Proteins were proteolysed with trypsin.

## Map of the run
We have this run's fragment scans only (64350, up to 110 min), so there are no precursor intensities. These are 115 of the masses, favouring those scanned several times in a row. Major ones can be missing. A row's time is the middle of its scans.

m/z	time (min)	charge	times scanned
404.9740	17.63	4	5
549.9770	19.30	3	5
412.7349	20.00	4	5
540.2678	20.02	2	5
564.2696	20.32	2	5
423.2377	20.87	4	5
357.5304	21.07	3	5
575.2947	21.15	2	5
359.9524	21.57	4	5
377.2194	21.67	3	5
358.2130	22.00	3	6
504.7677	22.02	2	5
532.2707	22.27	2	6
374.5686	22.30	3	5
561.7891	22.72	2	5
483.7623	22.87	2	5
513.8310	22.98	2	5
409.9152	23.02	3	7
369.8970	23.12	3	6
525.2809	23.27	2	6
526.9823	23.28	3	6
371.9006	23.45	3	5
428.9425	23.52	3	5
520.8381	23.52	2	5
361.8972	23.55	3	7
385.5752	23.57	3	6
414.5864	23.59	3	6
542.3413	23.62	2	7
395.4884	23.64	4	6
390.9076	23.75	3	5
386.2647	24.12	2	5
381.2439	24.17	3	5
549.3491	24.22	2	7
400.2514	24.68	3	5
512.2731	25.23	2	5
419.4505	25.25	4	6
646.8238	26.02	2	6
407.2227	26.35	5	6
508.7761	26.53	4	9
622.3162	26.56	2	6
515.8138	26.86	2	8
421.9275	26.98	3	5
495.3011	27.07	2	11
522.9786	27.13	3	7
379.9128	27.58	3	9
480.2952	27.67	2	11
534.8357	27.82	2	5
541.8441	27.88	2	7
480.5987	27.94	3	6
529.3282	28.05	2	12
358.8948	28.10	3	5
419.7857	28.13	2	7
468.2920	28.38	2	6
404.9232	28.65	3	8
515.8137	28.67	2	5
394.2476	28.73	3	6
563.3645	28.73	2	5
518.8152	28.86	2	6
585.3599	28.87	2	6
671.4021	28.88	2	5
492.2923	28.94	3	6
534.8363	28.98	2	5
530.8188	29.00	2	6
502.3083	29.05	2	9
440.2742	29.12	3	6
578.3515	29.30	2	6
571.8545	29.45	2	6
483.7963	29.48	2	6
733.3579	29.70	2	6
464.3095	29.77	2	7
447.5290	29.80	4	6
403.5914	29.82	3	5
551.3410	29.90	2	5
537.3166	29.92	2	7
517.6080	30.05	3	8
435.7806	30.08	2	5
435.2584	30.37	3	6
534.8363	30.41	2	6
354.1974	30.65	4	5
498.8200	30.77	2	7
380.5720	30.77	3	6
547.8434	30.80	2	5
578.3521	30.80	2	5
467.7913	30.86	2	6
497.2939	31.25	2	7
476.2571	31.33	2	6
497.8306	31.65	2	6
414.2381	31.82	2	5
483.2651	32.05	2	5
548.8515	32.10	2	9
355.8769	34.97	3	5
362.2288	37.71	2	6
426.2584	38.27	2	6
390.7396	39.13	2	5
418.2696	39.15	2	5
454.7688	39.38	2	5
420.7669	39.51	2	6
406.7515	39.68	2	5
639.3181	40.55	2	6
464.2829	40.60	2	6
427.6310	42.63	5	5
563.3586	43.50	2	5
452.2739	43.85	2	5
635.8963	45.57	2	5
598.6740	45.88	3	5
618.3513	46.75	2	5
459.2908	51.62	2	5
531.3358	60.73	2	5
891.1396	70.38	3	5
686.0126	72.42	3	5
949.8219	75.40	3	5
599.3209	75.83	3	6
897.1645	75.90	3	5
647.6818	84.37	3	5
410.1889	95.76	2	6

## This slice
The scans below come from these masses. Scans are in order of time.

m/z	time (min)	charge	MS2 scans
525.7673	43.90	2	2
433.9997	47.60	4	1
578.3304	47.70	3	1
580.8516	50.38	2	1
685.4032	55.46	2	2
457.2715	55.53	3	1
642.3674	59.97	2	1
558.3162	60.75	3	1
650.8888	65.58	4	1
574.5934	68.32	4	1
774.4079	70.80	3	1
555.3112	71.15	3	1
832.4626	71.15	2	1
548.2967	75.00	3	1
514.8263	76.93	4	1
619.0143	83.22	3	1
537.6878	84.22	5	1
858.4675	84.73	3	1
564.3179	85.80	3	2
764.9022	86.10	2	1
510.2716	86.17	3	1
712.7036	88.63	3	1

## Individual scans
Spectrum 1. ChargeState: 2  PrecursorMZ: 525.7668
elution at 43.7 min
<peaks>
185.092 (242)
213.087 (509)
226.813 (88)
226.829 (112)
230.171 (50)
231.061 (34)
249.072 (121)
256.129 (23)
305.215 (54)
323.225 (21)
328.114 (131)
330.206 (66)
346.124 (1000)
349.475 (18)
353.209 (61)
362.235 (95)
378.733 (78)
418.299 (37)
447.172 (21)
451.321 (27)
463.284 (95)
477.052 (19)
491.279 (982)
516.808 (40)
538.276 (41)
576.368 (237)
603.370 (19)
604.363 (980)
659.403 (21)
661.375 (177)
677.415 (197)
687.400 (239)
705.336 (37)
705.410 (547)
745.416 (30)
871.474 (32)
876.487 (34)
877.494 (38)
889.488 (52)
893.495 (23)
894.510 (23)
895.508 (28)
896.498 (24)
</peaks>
Candidates:
#1 [TMTpro]-GELTPDD, probability 98%
Ions assigned: y2 = 249.07, y3 = 346.12, y4 = 447.17, b1 = 362.24, b2 = 491.28, b3 = 604.36, b4 = 705.41, y2-H2O = 231.06, y3-H2O = 328.11, b4-H2O = 687.40, a2 = 463.28, a3 = 576.37, a4 = 677.42, int(PD-CO) = 185.09, int(PD) = 213.09, cleaved tag = 305.22

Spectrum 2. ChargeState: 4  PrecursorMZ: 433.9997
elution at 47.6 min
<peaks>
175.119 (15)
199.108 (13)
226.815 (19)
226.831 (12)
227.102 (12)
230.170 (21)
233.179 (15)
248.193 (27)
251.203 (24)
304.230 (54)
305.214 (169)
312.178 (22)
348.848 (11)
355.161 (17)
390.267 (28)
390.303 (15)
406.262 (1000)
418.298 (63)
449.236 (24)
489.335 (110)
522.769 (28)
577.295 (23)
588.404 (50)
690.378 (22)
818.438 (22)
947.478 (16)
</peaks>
Candidates:
#1 [TMTpro]-IAVTPEQLQHHR, probability 99%
Ions assigned: y1 = 175.12, y2 = 312.18, y3 = 449.24, y4 = 577.30, y5 = 690.38, y6 = 818.44, y7 = 947.48, y8²⁺ = 522.77, y8³⁺ = 348.85, b1 = 418.30, b2 = 489.34, b3 = 588.40, a1 = 390.30, int(PEQ) = 355.16, cleaved tag = 305.21

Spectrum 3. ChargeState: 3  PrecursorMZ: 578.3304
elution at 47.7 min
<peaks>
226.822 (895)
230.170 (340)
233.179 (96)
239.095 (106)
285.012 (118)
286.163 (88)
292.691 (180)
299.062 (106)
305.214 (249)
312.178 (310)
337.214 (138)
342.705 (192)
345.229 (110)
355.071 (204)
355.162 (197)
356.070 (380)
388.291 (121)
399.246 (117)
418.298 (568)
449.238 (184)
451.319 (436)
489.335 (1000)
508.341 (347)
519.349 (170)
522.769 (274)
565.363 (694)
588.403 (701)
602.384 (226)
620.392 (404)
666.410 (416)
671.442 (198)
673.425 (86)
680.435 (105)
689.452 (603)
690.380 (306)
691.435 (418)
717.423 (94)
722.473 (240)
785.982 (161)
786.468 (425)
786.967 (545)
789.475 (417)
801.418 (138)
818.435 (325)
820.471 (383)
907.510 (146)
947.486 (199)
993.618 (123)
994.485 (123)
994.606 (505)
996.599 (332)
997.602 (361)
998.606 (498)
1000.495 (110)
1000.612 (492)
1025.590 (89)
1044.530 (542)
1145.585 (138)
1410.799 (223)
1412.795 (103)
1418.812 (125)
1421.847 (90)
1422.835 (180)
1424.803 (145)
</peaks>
Same neutral mass as scan 2, at another charge and at about the same time. The peaks in common include that scan's b2, b3, y2, y3, y5, y6, y7 and y8²⁺.
Candidates:
#1 [TMTpro]-IAVTPEQLQHHR, probability 99%
Ions assigned: y2 = 312.18, y3 = 449.24, y5 = 690.38, y6 = 818.44, y7 = 947.49, y8 = 1044.53, y8²⁺ = 522.77, y9 = 1145.59, b1 = 418.30, b2 = 489.34, b3 = 588.40, b4 = 689.45, y6-NH3 = 801.42, b4-H2O = 671.44, b7-H2O = 1025.59, int(PEQ) = 355.16, cleaved tag = 305.21

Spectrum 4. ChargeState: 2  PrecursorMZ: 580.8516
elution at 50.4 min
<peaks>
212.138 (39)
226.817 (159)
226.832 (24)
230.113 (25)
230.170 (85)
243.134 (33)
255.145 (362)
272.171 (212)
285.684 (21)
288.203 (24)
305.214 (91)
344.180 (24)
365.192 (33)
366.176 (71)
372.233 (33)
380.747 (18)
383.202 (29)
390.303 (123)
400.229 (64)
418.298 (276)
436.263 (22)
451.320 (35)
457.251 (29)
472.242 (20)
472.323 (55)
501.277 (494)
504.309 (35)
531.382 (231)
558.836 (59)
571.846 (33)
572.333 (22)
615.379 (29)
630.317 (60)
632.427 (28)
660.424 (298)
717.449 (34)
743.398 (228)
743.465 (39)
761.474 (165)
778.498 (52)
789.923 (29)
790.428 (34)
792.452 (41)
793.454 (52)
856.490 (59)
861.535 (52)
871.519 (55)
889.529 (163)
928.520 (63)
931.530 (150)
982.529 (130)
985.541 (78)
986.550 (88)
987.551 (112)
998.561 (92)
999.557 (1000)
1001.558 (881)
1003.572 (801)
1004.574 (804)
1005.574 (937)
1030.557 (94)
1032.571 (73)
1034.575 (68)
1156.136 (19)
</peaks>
Candidates:
#1 [TMTpro]-ILETQPR, probability 99%
Ions assigned: y2 = 272.17, y3 = 400.23, y4 = 501.28, y5 = 630.32, y6 = 743.40, b1 = 418.30, b2 = 531.38, b3 = 660.42, b4 = 761.47, b5 = 889.53, y2-NH3 = 255.15, y3-NH3 = 383.20, b4-H2O = 743.47, b5-H2O = 871.52, a1 = 390.30, a3 = 632.43, a5 = 861.54, precursor-H2O²⁺ = 571.85, precursor-NH3²⁺ = 572.33, int(LET) = 344.18, int(LETQ) = 472.24, cleaved tag = 305.21

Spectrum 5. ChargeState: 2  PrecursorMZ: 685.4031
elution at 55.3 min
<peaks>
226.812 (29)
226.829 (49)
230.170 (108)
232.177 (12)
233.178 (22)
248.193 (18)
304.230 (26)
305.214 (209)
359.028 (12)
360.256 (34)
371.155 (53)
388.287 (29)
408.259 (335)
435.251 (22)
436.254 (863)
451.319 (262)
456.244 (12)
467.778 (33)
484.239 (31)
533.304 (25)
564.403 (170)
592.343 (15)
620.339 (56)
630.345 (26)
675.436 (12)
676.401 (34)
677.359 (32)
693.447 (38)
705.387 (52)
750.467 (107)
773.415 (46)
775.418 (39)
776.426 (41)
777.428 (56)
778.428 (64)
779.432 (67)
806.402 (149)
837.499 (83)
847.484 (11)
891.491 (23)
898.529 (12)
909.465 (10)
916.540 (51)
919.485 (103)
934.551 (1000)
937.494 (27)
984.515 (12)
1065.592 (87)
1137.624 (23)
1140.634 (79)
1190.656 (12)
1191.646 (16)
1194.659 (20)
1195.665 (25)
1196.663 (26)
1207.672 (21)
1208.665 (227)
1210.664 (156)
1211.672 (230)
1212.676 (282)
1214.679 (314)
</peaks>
Candidates:
#1 [TMTpro]-MPSGELK[TMTpro], probability 99%
Ions assigned: y1 = 451.32, y2 = 564.40, y3 = 693.45, y4 = 750.47, y5 = 837.50, y6 = 934.55, y6²⁺ = 467.78, b1 = 436.25, b2 = 533.30, b3 = 620.34, b4 = 677.36, b5 = 806.40, b6 = 919.49, y3-H2O = 675.44, y6-H2O = 916.54, a1 = 408.26, a3 = 592.34, a6 = 891.49, precursor-H2O²⁺ = 676.40, int(PSGE) = 371.16, int(PSGEL) = 484.24, cleaved tag = 305.21

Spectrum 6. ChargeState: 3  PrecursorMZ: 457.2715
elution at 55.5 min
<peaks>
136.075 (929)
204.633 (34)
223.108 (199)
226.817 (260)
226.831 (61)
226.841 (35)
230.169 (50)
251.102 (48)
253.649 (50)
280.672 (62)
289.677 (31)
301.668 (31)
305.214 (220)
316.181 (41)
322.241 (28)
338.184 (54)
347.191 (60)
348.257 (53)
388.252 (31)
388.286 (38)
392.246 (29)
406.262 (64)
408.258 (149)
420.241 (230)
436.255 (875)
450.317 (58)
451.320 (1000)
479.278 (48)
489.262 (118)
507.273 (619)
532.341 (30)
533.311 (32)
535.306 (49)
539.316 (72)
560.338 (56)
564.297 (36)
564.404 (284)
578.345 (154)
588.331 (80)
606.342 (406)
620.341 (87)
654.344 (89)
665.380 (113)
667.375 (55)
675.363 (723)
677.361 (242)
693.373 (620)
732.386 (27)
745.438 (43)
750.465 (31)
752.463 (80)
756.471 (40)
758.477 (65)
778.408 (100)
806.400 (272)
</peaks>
The same neutral mass as scan 5, at another charge and at about the same time. Recurring here: that scan's b1, b2, b3, b4, b5, y1, y2 and y4.
Candidates:
#1 [TMTpro]-MPSGELK[TMTpro], probability 98%
Ions assigned: y1 = 451.32, y2 = 564.40, y4 = 750.47, b1 = 436.26, b2 = 533.31, b3 = 620.34, b4 = 677.36, b5 = 806.40, a1 = 408.26, a5 = 778.41, cleaved tag = 305.21

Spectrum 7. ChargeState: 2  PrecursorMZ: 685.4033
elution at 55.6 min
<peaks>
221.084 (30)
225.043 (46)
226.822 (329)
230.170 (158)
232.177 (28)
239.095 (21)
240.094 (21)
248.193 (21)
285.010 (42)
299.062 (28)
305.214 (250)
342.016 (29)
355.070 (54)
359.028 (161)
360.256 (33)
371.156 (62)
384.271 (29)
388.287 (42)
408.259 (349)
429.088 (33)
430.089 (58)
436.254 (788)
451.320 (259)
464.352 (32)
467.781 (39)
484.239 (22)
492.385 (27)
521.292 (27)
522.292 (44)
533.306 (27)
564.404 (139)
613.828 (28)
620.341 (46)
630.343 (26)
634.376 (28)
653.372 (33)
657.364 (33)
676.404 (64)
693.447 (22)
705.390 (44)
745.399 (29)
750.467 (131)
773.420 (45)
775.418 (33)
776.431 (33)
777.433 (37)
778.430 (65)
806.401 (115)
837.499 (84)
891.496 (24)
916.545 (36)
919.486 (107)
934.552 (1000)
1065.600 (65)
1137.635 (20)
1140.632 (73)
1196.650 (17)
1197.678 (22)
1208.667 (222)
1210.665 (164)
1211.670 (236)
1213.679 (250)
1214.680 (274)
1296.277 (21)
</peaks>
The same precursor as scan 5 and at about the same time. Recurring here: scan 5's b6, y1, y2, y3, y4, y5, y6 and y6²⁺.
Candidates:
#1 [TMTpro]-MPSGELK[TMTpro], probability 99%
Ions assigned: y1 = 451.32, y2 = 564.40, y3 = 693.45, y4 = 750.47, y5 = 837.50, y6 = 934.55, y6²⁺ = 467.78, b1 = 436.25, b2 = 533.31, b3 = 620.34, b5 = 806.40, b6 = 919.49, y6-H2O = 916.55, a1 = 408.26, a6 = 891.50, precursor-H2O²⁺ = 676.40, int(PSGE) = 371.16, int(PSGEL) = 484.24, cleaved tag = 305.21

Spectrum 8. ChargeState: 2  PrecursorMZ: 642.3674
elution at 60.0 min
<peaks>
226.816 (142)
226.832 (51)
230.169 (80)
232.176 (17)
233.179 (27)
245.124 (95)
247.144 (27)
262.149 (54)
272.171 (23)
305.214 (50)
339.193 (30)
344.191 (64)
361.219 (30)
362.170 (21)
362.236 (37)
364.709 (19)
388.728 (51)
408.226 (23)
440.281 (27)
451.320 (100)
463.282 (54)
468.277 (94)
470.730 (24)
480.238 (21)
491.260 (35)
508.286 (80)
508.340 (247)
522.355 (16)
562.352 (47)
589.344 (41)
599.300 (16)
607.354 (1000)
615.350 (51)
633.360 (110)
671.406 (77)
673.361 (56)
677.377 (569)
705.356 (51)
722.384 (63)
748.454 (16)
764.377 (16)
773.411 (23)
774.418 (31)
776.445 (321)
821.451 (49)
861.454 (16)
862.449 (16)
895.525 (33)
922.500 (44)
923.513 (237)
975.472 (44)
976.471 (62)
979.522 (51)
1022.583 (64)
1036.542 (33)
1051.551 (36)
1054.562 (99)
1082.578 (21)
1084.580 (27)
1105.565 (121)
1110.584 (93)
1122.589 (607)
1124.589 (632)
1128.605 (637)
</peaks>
Candidates:
#1 [TMTpro]-GTVDVFVSR, probability 99%
Ions assigned: y2 = 262.15, y3 = 361.22, y4 = 508.29, y5 = 607.35, y6 = 722.38, y7 = 821.45, y8 = 922.50, b1 = 362.24, b2 = 463.28, b3 = 562.35, b4 = 677.38, b5 = 776.45, b6 = 923.51, b7 = 1022.58, y2-NH3 = 245.12, y3-NH3 = 344.19, y4-NH3 = 491.26, y5-H2O = 589.34, y6-NH3 = 705.36, a5 = 748.45, a6 = 895.53, precursor-H2O²⁺ = 633.36, int(VF) = 247.14, int(DVF) = 362.17, cleaved tag = 305.21

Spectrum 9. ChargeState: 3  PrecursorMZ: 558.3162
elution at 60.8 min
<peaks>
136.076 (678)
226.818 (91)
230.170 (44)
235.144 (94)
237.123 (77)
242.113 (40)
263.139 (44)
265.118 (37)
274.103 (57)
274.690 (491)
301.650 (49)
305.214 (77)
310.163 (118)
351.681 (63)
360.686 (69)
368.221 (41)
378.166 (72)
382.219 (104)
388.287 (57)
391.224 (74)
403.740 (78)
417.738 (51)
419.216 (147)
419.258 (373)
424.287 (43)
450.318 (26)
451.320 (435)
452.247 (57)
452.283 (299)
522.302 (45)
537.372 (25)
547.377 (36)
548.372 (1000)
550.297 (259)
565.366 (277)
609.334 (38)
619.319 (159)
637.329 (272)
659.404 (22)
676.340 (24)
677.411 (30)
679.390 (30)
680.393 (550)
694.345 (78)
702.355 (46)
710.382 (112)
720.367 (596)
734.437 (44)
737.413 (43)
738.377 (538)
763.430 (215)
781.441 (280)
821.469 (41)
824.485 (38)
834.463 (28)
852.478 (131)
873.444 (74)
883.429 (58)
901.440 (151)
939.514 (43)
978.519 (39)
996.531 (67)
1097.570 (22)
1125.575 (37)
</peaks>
Candidates:
#1 [TMTpro]-FIDTASGEPK[TMTpro], probability 99%
Ions assigned: y1 = 451.32, y2 = 548.37, y2²⁺ = 274.69, y3 = 677.41, y4 = 734.44, y5 = 821.47, b1 = 452.28, b2 = 565.37, b3 = 680.39, b4 = 781.44, b5 = 852.48, b6 = 939.51, b7 = 996.53, b8 = 1125.58, y3-H2O = 659.40, b4-H2O = 763.43, b5-H2O = 834.46, b7-H2O = 978.52, a1 = 424.29, a2 = 537.37, a5 = 824.49, int(SGE) = 274.10, cleaved tag = 305.21

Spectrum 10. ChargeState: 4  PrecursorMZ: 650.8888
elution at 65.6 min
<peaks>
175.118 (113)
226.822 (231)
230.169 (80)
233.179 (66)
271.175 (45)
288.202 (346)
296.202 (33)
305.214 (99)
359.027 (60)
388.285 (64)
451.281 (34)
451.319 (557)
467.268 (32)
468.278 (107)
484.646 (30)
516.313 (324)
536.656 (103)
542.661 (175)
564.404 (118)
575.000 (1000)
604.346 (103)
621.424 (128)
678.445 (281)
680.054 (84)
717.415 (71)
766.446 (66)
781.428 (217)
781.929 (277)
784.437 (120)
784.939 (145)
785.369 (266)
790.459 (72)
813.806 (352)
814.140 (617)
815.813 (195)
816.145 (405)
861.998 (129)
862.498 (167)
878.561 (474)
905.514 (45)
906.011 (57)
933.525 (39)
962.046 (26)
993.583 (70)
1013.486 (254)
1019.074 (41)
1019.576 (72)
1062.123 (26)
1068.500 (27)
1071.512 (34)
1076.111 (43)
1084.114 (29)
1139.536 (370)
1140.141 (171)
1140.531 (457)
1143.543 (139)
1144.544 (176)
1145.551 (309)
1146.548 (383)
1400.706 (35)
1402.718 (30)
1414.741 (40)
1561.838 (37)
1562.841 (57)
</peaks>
Candidates:
#1 [TMTpro]-TRELEK[TMTpro]LEN[Deamidated]SLGGIK[TMTpro], probability 99%
Ions assigned: y1 = 451.32, y2 = 564.40, y3 = 621.42, y4 = 678.45, y6 = 878.56, y7 = 993.58, b5 = 933.53, b5²⁺ = 467.27, b8³⁺ = 536.66, b9²⁺ = 862.00, b9³⁺ = 575.00, b10²⁺ = 905.51, b11²⁺ = 962.05, b13²⁺ = 1019.07, b14³⁺ = 717.42, int(K[TMTpro]LEN[Deamidated]) = 790.46, cleaved tag = 305.21, b9²⁺ isotope = 862.50, b10²⁺ isotope = 906.01, b13²⁺ isotope = 1019.58

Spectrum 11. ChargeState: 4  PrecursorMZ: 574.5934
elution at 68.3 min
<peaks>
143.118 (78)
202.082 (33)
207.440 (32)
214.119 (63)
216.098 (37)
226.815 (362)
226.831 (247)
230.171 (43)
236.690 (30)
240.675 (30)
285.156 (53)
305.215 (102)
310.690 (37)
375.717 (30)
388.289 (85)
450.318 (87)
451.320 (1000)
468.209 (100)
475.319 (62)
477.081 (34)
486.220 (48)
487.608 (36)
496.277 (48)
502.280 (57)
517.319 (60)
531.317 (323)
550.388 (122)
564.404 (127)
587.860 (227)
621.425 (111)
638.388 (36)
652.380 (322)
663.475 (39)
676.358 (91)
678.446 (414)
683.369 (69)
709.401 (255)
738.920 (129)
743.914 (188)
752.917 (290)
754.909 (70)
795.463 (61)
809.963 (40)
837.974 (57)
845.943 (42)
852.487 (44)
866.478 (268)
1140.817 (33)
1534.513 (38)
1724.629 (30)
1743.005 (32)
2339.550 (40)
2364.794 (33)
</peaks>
Compared with scan 10, the neutral mass is about 305.18 Da lighter. Shared peaks include that scan's y1, y2, y3 and y4. Moved by the same mass, divided by the ion's charge: that scan's b9²⁺ to 709.40, b10²⁺ to 752.92, b13²⁺ to 866.48.
Candidates:
#1 TRELEK[TMTpro]LENSLGGIK[TMTpro], probability 99%
Ions assigned: y1 = 451.32, y2 = 564.40, y3 = 621.43, y4 = 678.45, b6²⁺ = 531.32, b7²⁺ = 587.86, b8²⁺ = 652.38, b9²⁺ = 709.40, b10²⁺ = 752.92, b10³⁺ = 502.28, b12²⁺ = 837.97, b13²⁺ = 866.48, b10-H2O²⁺ = 743.91, int(NS) = 202.08, cleaved tag = 305.22

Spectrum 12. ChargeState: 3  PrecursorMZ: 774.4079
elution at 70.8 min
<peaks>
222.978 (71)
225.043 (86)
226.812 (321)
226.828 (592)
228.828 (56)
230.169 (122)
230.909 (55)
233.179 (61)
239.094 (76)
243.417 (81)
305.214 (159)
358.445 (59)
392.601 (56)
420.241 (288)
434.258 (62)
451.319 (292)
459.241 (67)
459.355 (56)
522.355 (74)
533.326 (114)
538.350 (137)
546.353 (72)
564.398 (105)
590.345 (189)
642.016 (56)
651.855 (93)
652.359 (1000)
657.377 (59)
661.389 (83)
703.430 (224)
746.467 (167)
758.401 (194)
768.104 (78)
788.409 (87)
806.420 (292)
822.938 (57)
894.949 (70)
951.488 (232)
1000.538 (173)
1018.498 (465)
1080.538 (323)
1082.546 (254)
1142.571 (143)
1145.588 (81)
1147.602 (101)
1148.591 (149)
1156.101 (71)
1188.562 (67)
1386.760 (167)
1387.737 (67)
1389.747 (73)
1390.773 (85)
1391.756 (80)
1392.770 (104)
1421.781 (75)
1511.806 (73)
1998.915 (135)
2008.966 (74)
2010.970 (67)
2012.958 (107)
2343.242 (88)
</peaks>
Candidates:
#1 [TMTpro]-DIGSEPDFRPMSFSK[TMTpro], probability 99%
Ions assigned: y1 = 451.32, y2 = 538.35, y6 = 1000.54, y8²⁺ = 652.36, y10²⁺ = 758.40, y13²⁺ = 894.95, y14²⁺ = 951.49, b1 = 420.24, b2 = 533.33, b3 = 590.35, b5 = 806.42, b7 = 1018.50, b5-H2O = 788.41, cleaved tag = 305.21

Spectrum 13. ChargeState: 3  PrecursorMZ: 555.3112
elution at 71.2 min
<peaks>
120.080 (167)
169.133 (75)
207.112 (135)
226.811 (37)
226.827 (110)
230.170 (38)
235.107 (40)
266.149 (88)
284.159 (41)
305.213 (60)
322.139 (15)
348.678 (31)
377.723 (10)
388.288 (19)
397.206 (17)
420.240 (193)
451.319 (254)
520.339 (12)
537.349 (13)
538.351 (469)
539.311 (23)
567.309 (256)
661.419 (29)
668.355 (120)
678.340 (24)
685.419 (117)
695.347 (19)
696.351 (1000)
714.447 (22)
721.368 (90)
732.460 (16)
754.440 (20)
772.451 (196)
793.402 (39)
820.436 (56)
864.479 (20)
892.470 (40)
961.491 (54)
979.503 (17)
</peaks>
Candidates:
#1 [TMTpro]-DFEPVSFSK[TMTpro], probability 99%
Ions assigned: y1 = 451.32, y2 = 538.35, y3 = 685.42, y4 = 772.45, b1 = 420.24, b2 = 567.31, b3 = 696.35, b4 = 793.40, b5 = 892.47, b6 = 979.50, y2-H2O = 520.34, y4-H2O = 754.44, y4-H2O²⁺ = 377.72, b3-H2O = 678.34, b6-H2O = 961.49, a2 = 539.31, a3 = 668.36, a5 = 864.48, int(SF-CO) = 207.11, int(SF) = 235.11, int(PVS-H2O) = 266.15, int(PVS) = 284.16, int(SFS) = 322.14, imm(F) = 120.08, cleaved tag = 305.21

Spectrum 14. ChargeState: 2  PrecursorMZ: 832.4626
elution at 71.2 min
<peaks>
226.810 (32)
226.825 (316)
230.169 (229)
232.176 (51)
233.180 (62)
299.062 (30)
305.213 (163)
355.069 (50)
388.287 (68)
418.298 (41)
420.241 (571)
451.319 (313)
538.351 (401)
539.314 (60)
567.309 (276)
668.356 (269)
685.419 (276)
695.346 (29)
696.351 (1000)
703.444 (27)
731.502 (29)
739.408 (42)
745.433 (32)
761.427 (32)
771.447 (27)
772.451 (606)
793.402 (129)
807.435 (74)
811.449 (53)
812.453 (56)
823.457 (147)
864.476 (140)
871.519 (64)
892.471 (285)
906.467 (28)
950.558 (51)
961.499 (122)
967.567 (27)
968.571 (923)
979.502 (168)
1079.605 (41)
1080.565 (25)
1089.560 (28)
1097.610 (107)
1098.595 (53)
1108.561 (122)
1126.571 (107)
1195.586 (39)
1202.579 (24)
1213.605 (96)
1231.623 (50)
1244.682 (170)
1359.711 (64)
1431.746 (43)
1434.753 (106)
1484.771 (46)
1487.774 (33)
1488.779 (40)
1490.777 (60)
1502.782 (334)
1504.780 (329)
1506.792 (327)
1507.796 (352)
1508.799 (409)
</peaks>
The same neutral mass as scan 13, in a different charge state and at about the same time. Recurring here: scan 13's b3, b4, b5, b6, y1, y2, y3 and y4.
Candidates:
#1 [TMTpro]-DFEPVSFSK[TMTpro], probability 99%
Ions assigned: y1 = 451.32, y2 = 538.35, y3 = 685.42, y4 = 772.45, y5 = 871.52, y6 = 968.57, y7 = 1097.61, y8 = 1244.68, b1 = 420.24, b2 = 567.31, b3 = 696.35, b4 = 793.40, b5 = 892.47, b6 = 979.50, b7 = 1126.57, b8 = 1213.61, y6-H2O = 950.56, y7-H2O = 1079.61, b6-H2O = 961.50, b7-H2O = 1108.56, b8-H2O = 1195.59, a2 = 539.31, a3 = 668.36, a5 = 864.48, precursor-H2O²⁺ = 823.46, cleaved tag = 305.21

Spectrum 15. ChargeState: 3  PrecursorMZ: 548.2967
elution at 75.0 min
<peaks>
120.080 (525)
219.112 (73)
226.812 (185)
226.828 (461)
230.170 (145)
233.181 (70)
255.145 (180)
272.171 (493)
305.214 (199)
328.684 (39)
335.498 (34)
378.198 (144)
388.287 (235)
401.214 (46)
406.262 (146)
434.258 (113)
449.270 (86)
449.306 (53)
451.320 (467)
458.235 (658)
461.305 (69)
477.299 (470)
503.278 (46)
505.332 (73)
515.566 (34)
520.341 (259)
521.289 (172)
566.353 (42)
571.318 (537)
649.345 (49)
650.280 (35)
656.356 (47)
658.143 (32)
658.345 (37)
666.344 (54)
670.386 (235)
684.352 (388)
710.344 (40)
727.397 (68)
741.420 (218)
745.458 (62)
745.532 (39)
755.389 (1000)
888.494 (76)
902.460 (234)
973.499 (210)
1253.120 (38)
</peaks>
Candidates:
#1 [TMTpro]-ESYAFAVLGEPR, probability 99%
Ions assigned: y2 = 272.17, y3 = 401.21, y4 = 458.24, y5 = 571.32, y6 = 670.39, y7 = 741.42, y8 = 888.49, b1 = 434.26, b2 = 521.29, b3 = 684.35, b4 = 755.39, b5 = 902.46, b6 = 973.50, y2-NH3 = 255.15, b2-H2O = 503.28, b3-H2O = 666.34, a1 = 406.26, a3 = 656.36, a4 = 727.40, int(AF) = 219.11, imm(F) = 120.08, cleaved tag = 305.21

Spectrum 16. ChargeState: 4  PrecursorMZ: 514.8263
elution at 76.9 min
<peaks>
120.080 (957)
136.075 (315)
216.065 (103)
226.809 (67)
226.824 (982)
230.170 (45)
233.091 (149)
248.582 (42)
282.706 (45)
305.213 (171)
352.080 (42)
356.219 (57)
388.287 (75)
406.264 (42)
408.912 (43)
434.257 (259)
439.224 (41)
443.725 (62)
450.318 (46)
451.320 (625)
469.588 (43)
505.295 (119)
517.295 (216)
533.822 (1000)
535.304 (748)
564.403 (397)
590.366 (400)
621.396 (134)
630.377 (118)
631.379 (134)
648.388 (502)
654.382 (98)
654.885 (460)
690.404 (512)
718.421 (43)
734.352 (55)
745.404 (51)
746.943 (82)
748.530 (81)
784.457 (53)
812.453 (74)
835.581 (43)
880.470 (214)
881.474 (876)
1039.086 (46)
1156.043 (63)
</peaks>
Candidates:
#1 [TMTpro]-EAEK[TMTpro]IEAILK[TMTpro], probability 99%
Ions assigned: y1 = 451.32, y2 = 564.40, y2²⁺ = 282.71, y4 = 748.53, b1 = 434.26, b2 = 505.30, b4²⁺ = 533.82, b5²⁺ = 590.37, b6²⁺ = 654.89, b7²⁺ = 690.40, b8²⁺ = 746.94, a1 = 406.26, cleaved tag = 305.21

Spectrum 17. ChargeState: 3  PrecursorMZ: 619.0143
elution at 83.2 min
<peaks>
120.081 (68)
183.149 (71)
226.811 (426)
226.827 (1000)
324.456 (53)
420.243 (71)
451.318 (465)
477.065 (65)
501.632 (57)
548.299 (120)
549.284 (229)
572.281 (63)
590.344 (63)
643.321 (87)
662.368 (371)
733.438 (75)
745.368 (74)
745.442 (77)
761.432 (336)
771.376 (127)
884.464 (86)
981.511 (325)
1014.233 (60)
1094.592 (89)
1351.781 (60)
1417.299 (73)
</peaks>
Candidates:
#1 [TMTpro]-DELVIPIQAYAYR, probability 99%
Ions assigned: y4 = 572.28, y5 = 643.32, y6 = 771.38, y7 = 884.46, y8 = 981.51, y9 = 1094.59, b1 = 420.24, b2 = 549.28, b3 = 662.37, b4 = 761.43, a4 = 733.44

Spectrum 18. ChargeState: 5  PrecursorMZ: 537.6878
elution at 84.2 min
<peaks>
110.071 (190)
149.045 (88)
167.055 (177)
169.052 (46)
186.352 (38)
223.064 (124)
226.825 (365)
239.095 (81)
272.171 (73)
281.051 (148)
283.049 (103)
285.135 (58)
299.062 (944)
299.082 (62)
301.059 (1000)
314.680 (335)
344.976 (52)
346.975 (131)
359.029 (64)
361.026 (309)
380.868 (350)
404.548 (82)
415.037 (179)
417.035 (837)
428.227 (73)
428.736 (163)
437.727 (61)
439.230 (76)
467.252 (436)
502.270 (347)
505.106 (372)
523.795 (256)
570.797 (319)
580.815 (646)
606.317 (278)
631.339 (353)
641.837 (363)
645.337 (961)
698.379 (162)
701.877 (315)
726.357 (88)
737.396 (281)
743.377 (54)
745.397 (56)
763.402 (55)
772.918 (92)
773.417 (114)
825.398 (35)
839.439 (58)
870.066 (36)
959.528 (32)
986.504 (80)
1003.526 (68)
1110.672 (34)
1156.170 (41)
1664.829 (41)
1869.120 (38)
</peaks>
Candidates:
#1 [TMTpro]-DRLEDINELAAHFLDAERPR, probability 99%
Ions assigned: y2 = 272.17, y5²⁺ = 314.68, y6 = 743.38, y7²⁺ = 428.74, y8 = 1003.53, y8²⁺ = 502.27, y9²⁺ = 570.80, y9³⁺ = 380.87, y10²⁺ = 606.32, y10³⁺ = 404.55, y11²⁺ = 641.84, y11³⁺ = 428.23, y12²⁺ = 698.38, b5²⁺ = 467.25, b6²⁺ = 523.80, b7²⁺ = 580.82, b8²⁺ = 645.34, b9²⁺ = 701.88, b10²⁺ = 737.40, b11²⁺ = 772.92, y6-NH3 = 726.36, y7-NH3 = 839.44, y8-NH3 = 986.50, int(HF) = 285.14, imm(H) = 110.07, b11²⁺ isotope = 773.42

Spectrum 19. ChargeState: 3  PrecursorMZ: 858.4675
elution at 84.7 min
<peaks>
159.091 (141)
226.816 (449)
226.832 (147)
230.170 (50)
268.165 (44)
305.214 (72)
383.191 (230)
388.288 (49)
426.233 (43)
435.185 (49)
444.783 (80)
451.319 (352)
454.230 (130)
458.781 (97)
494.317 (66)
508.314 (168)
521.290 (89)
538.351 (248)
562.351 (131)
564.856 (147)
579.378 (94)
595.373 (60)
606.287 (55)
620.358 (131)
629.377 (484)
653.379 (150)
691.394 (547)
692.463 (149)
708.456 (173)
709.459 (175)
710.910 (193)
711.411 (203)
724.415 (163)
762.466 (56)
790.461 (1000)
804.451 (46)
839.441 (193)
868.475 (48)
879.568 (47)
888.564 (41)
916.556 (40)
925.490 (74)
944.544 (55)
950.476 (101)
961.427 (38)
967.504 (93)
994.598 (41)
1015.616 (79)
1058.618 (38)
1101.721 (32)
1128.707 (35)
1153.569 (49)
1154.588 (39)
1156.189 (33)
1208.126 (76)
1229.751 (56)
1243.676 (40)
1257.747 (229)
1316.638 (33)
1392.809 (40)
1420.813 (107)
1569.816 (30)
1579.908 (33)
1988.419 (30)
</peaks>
Candidates:
#1 [TMTpro]-RIENVVLEYWQDADSK[TMTpro], probability 99%
Ions assigned: y1 = 451.32, y2 = 538.35, y3 = 653.38, y4 = 724.42, y5 = 839.44, y6 = 967.50, y7 = 1153.57, y8 = 1316.64, b5 = 916.56, b5²⁺ = 458.78, b6 = 1015.62, b6²⁺ = 508.31, b7 = 1128.71, b7²⁺ = 564.86, b8 = 1257.75, b8²⁺ = 629.38, b9 = 1420.81, b9²⁺ = 710.91, b12²⁺ = 925.49, y6-NH3 = 950.48, a8 = 1229.75, a9 = 1392.81, imm(W) = 159.09, cleaved tag = 305.21, b9²⁺ isotope = 711.41

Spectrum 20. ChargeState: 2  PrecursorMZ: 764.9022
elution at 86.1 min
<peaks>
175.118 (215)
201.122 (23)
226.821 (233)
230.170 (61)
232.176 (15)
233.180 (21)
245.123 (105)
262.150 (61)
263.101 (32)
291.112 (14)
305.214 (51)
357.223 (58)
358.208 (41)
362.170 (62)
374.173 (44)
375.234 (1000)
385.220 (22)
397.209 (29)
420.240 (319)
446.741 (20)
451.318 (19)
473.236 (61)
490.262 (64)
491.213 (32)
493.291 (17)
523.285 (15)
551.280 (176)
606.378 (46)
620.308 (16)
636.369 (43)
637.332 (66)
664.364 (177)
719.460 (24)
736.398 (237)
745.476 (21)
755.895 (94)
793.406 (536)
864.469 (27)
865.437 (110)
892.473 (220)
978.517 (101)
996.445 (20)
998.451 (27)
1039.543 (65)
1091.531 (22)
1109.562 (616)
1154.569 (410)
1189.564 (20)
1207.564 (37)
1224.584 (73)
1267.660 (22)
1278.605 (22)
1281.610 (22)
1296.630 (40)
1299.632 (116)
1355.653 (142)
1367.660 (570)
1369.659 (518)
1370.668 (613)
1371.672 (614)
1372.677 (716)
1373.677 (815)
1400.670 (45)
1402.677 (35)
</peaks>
Candidates:
#1 [TMTpro]-DMLEVFDISR, probability 99%
Ions assigned: y1 = 175.12, y2 = 262.15, y3 = 375.23, y4 = 490.26, y5 = 637.33, y6 = 736.40, y7 = 865.44, y8 = 978.52, y9 = 1109.56, b1 = 420.24, b2 = 551.28, b3 = 664.36, b4 = 793.41, b5 = 892.47, b6 = 1039.54, b7 = 1154.57, b8 = 1267.66, y2-NH3 = 245.12, y3-H2O = 357.22, y3-NH3 = 358.21, y4-NH3 = 473.24, y5-NH3 = 620.31, a2 = 523.29, a3 = 636.37, precursor-H2O²⁺ = 755.90, int(IS) = 201.12, int(FD) = 263.10, int(VFD) = 362.17, int(MLE) = 374.17, int(EVFD) = 491.21, cleaved tag = 305.21

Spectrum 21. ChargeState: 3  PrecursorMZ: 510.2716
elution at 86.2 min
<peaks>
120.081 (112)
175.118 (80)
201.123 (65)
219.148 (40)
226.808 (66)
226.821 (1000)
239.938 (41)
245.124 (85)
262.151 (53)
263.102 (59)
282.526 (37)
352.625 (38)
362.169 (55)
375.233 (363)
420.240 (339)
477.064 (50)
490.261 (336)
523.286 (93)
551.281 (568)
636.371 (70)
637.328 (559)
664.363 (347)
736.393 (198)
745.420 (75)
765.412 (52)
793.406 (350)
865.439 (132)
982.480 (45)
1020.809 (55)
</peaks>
The same neutral mass as scan 20, in a different charge state and at about the same time. Shared peaks include that scan's b4, y1, y2, y3, y4, y5, y6 and y7.
Candidates:
#1 [TMTpro]-DMLEVFDISR, probability 99%
Ions assigned: y1 = 175.12, y2 = 262.15, y3 = 375.23, y4 = 490.26, y5 = 637.33, y6 = 736.39, y7 = 865.44, b1 = 420.24, b2 = 551.28, b3 = 664.36, b4 = 793.41, y2-NH3 = 245.12, a2 = 523.29, a3 = 636.37, a4 = 765.41, int(IS) = 201.12, int(FD) = 263.10, int(VFD) = 362.17, imm(F) = 120.08

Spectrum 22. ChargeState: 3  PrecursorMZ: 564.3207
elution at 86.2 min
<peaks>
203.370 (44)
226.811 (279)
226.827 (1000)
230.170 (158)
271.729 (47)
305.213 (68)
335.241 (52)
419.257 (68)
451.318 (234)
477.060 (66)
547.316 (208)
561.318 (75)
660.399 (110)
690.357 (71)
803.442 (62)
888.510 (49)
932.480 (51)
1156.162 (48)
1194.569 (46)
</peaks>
Candidates:
#1 [TMTpro]-NQLVEIEMALAR, probability 99%
Ions assigned: y5 = 561.32, y6 = 690.36, y7 = 803.44, y8 = 932.48, b1 = 419.26, b2 = 547.32, b3 = 660.40, b5 = 888.51, cleaved tag = 305.21

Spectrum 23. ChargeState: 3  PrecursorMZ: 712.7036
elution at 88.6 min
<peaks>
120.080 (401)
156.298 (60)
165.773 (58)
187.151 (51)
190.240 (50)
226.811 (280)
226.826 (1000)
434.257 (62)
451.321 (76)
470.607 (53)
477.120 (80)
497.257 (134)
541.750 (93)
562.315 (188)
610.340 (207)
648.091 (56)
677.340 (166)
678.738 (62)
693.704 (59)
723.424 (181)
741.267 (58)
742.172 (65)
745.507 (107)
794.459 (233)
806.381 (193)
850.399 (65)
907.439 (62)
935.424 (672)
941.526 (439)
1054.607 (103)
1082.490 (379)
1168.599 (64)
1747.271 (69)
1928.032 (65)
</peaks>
Candidates:
#1 [TMTpro]-EQDEEFIFALLNHAR, probability 99%
Ions assigned: y4 = 497.26, y5 = 610.34, y6 = 723.42, y7 = 794.46, y8 = 941.53, y9 = 1054.61, b1 = 434.26, b2 = 562.32, b3 = 677.34, b4 = 806.38, b5 = 935.42, b6 = 1082.49, imm(F) = 120.08

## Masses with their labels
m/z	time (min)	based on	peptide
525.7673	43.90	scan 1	[TMTpro]-GELTPDD
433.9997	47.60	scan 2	[TMTpro]-IAVTPEQLQHHR
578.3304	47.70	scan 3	[TMTpro]-IAVTPEQLQHHR
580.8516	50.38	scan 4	[TMTpro]-ILETQPR
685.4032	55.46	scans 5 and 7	[TMTpro]-MPSGELK[TMTpro]
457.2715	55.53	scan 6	[TMTpro]-MPSGELK[TMTpro]
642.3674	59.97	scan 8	[TMTpro]-GTVDVFVSR
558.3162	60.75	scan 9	[TMTpro]-FIDTASGEPK[TMTpro]
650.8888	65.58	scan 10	[TMTpro]-TRELEK[TMTpro]LEN[Deamidated]SLGGIK[TMTpro]
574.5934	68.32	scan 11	TRELEK[TMTpro]LENSLGGIK[TMTpro]
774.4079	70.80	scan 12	[TMTpro]-DIGSEPDFRPMSFSK[TMTpro]
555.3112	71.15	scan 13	[TMTpro]-DFEPVSFSK[TMTpro]
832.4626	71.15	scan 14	[TMTpro]-DFEPVSFSK[TMTpro]
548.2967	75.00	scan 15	[TMTpro]-ESYAFAVLGEPR
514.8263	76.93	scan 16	[TMTpro]-EAEK[TMTpro]IEAILK[TMTpro]
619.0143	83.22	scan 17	[TMTpro]-DELVIPIQAYAYR
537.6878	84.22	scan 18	[TMTpro]-DRLEDINELAAHFLDAERPR
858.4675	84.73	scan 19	[TMTpro]-RIENVVLEYWQDADSK[TMTpro]
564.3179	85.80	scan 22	[TMTpro]-NQLVEIEMALAR
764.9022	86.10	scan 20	[TMTpro]-DMLEVFDISR
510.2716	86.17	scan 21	[TMTpro]-DMLEVFDISR
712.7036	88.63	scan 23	[TMTpro]-EQDEEFIFALLNHAR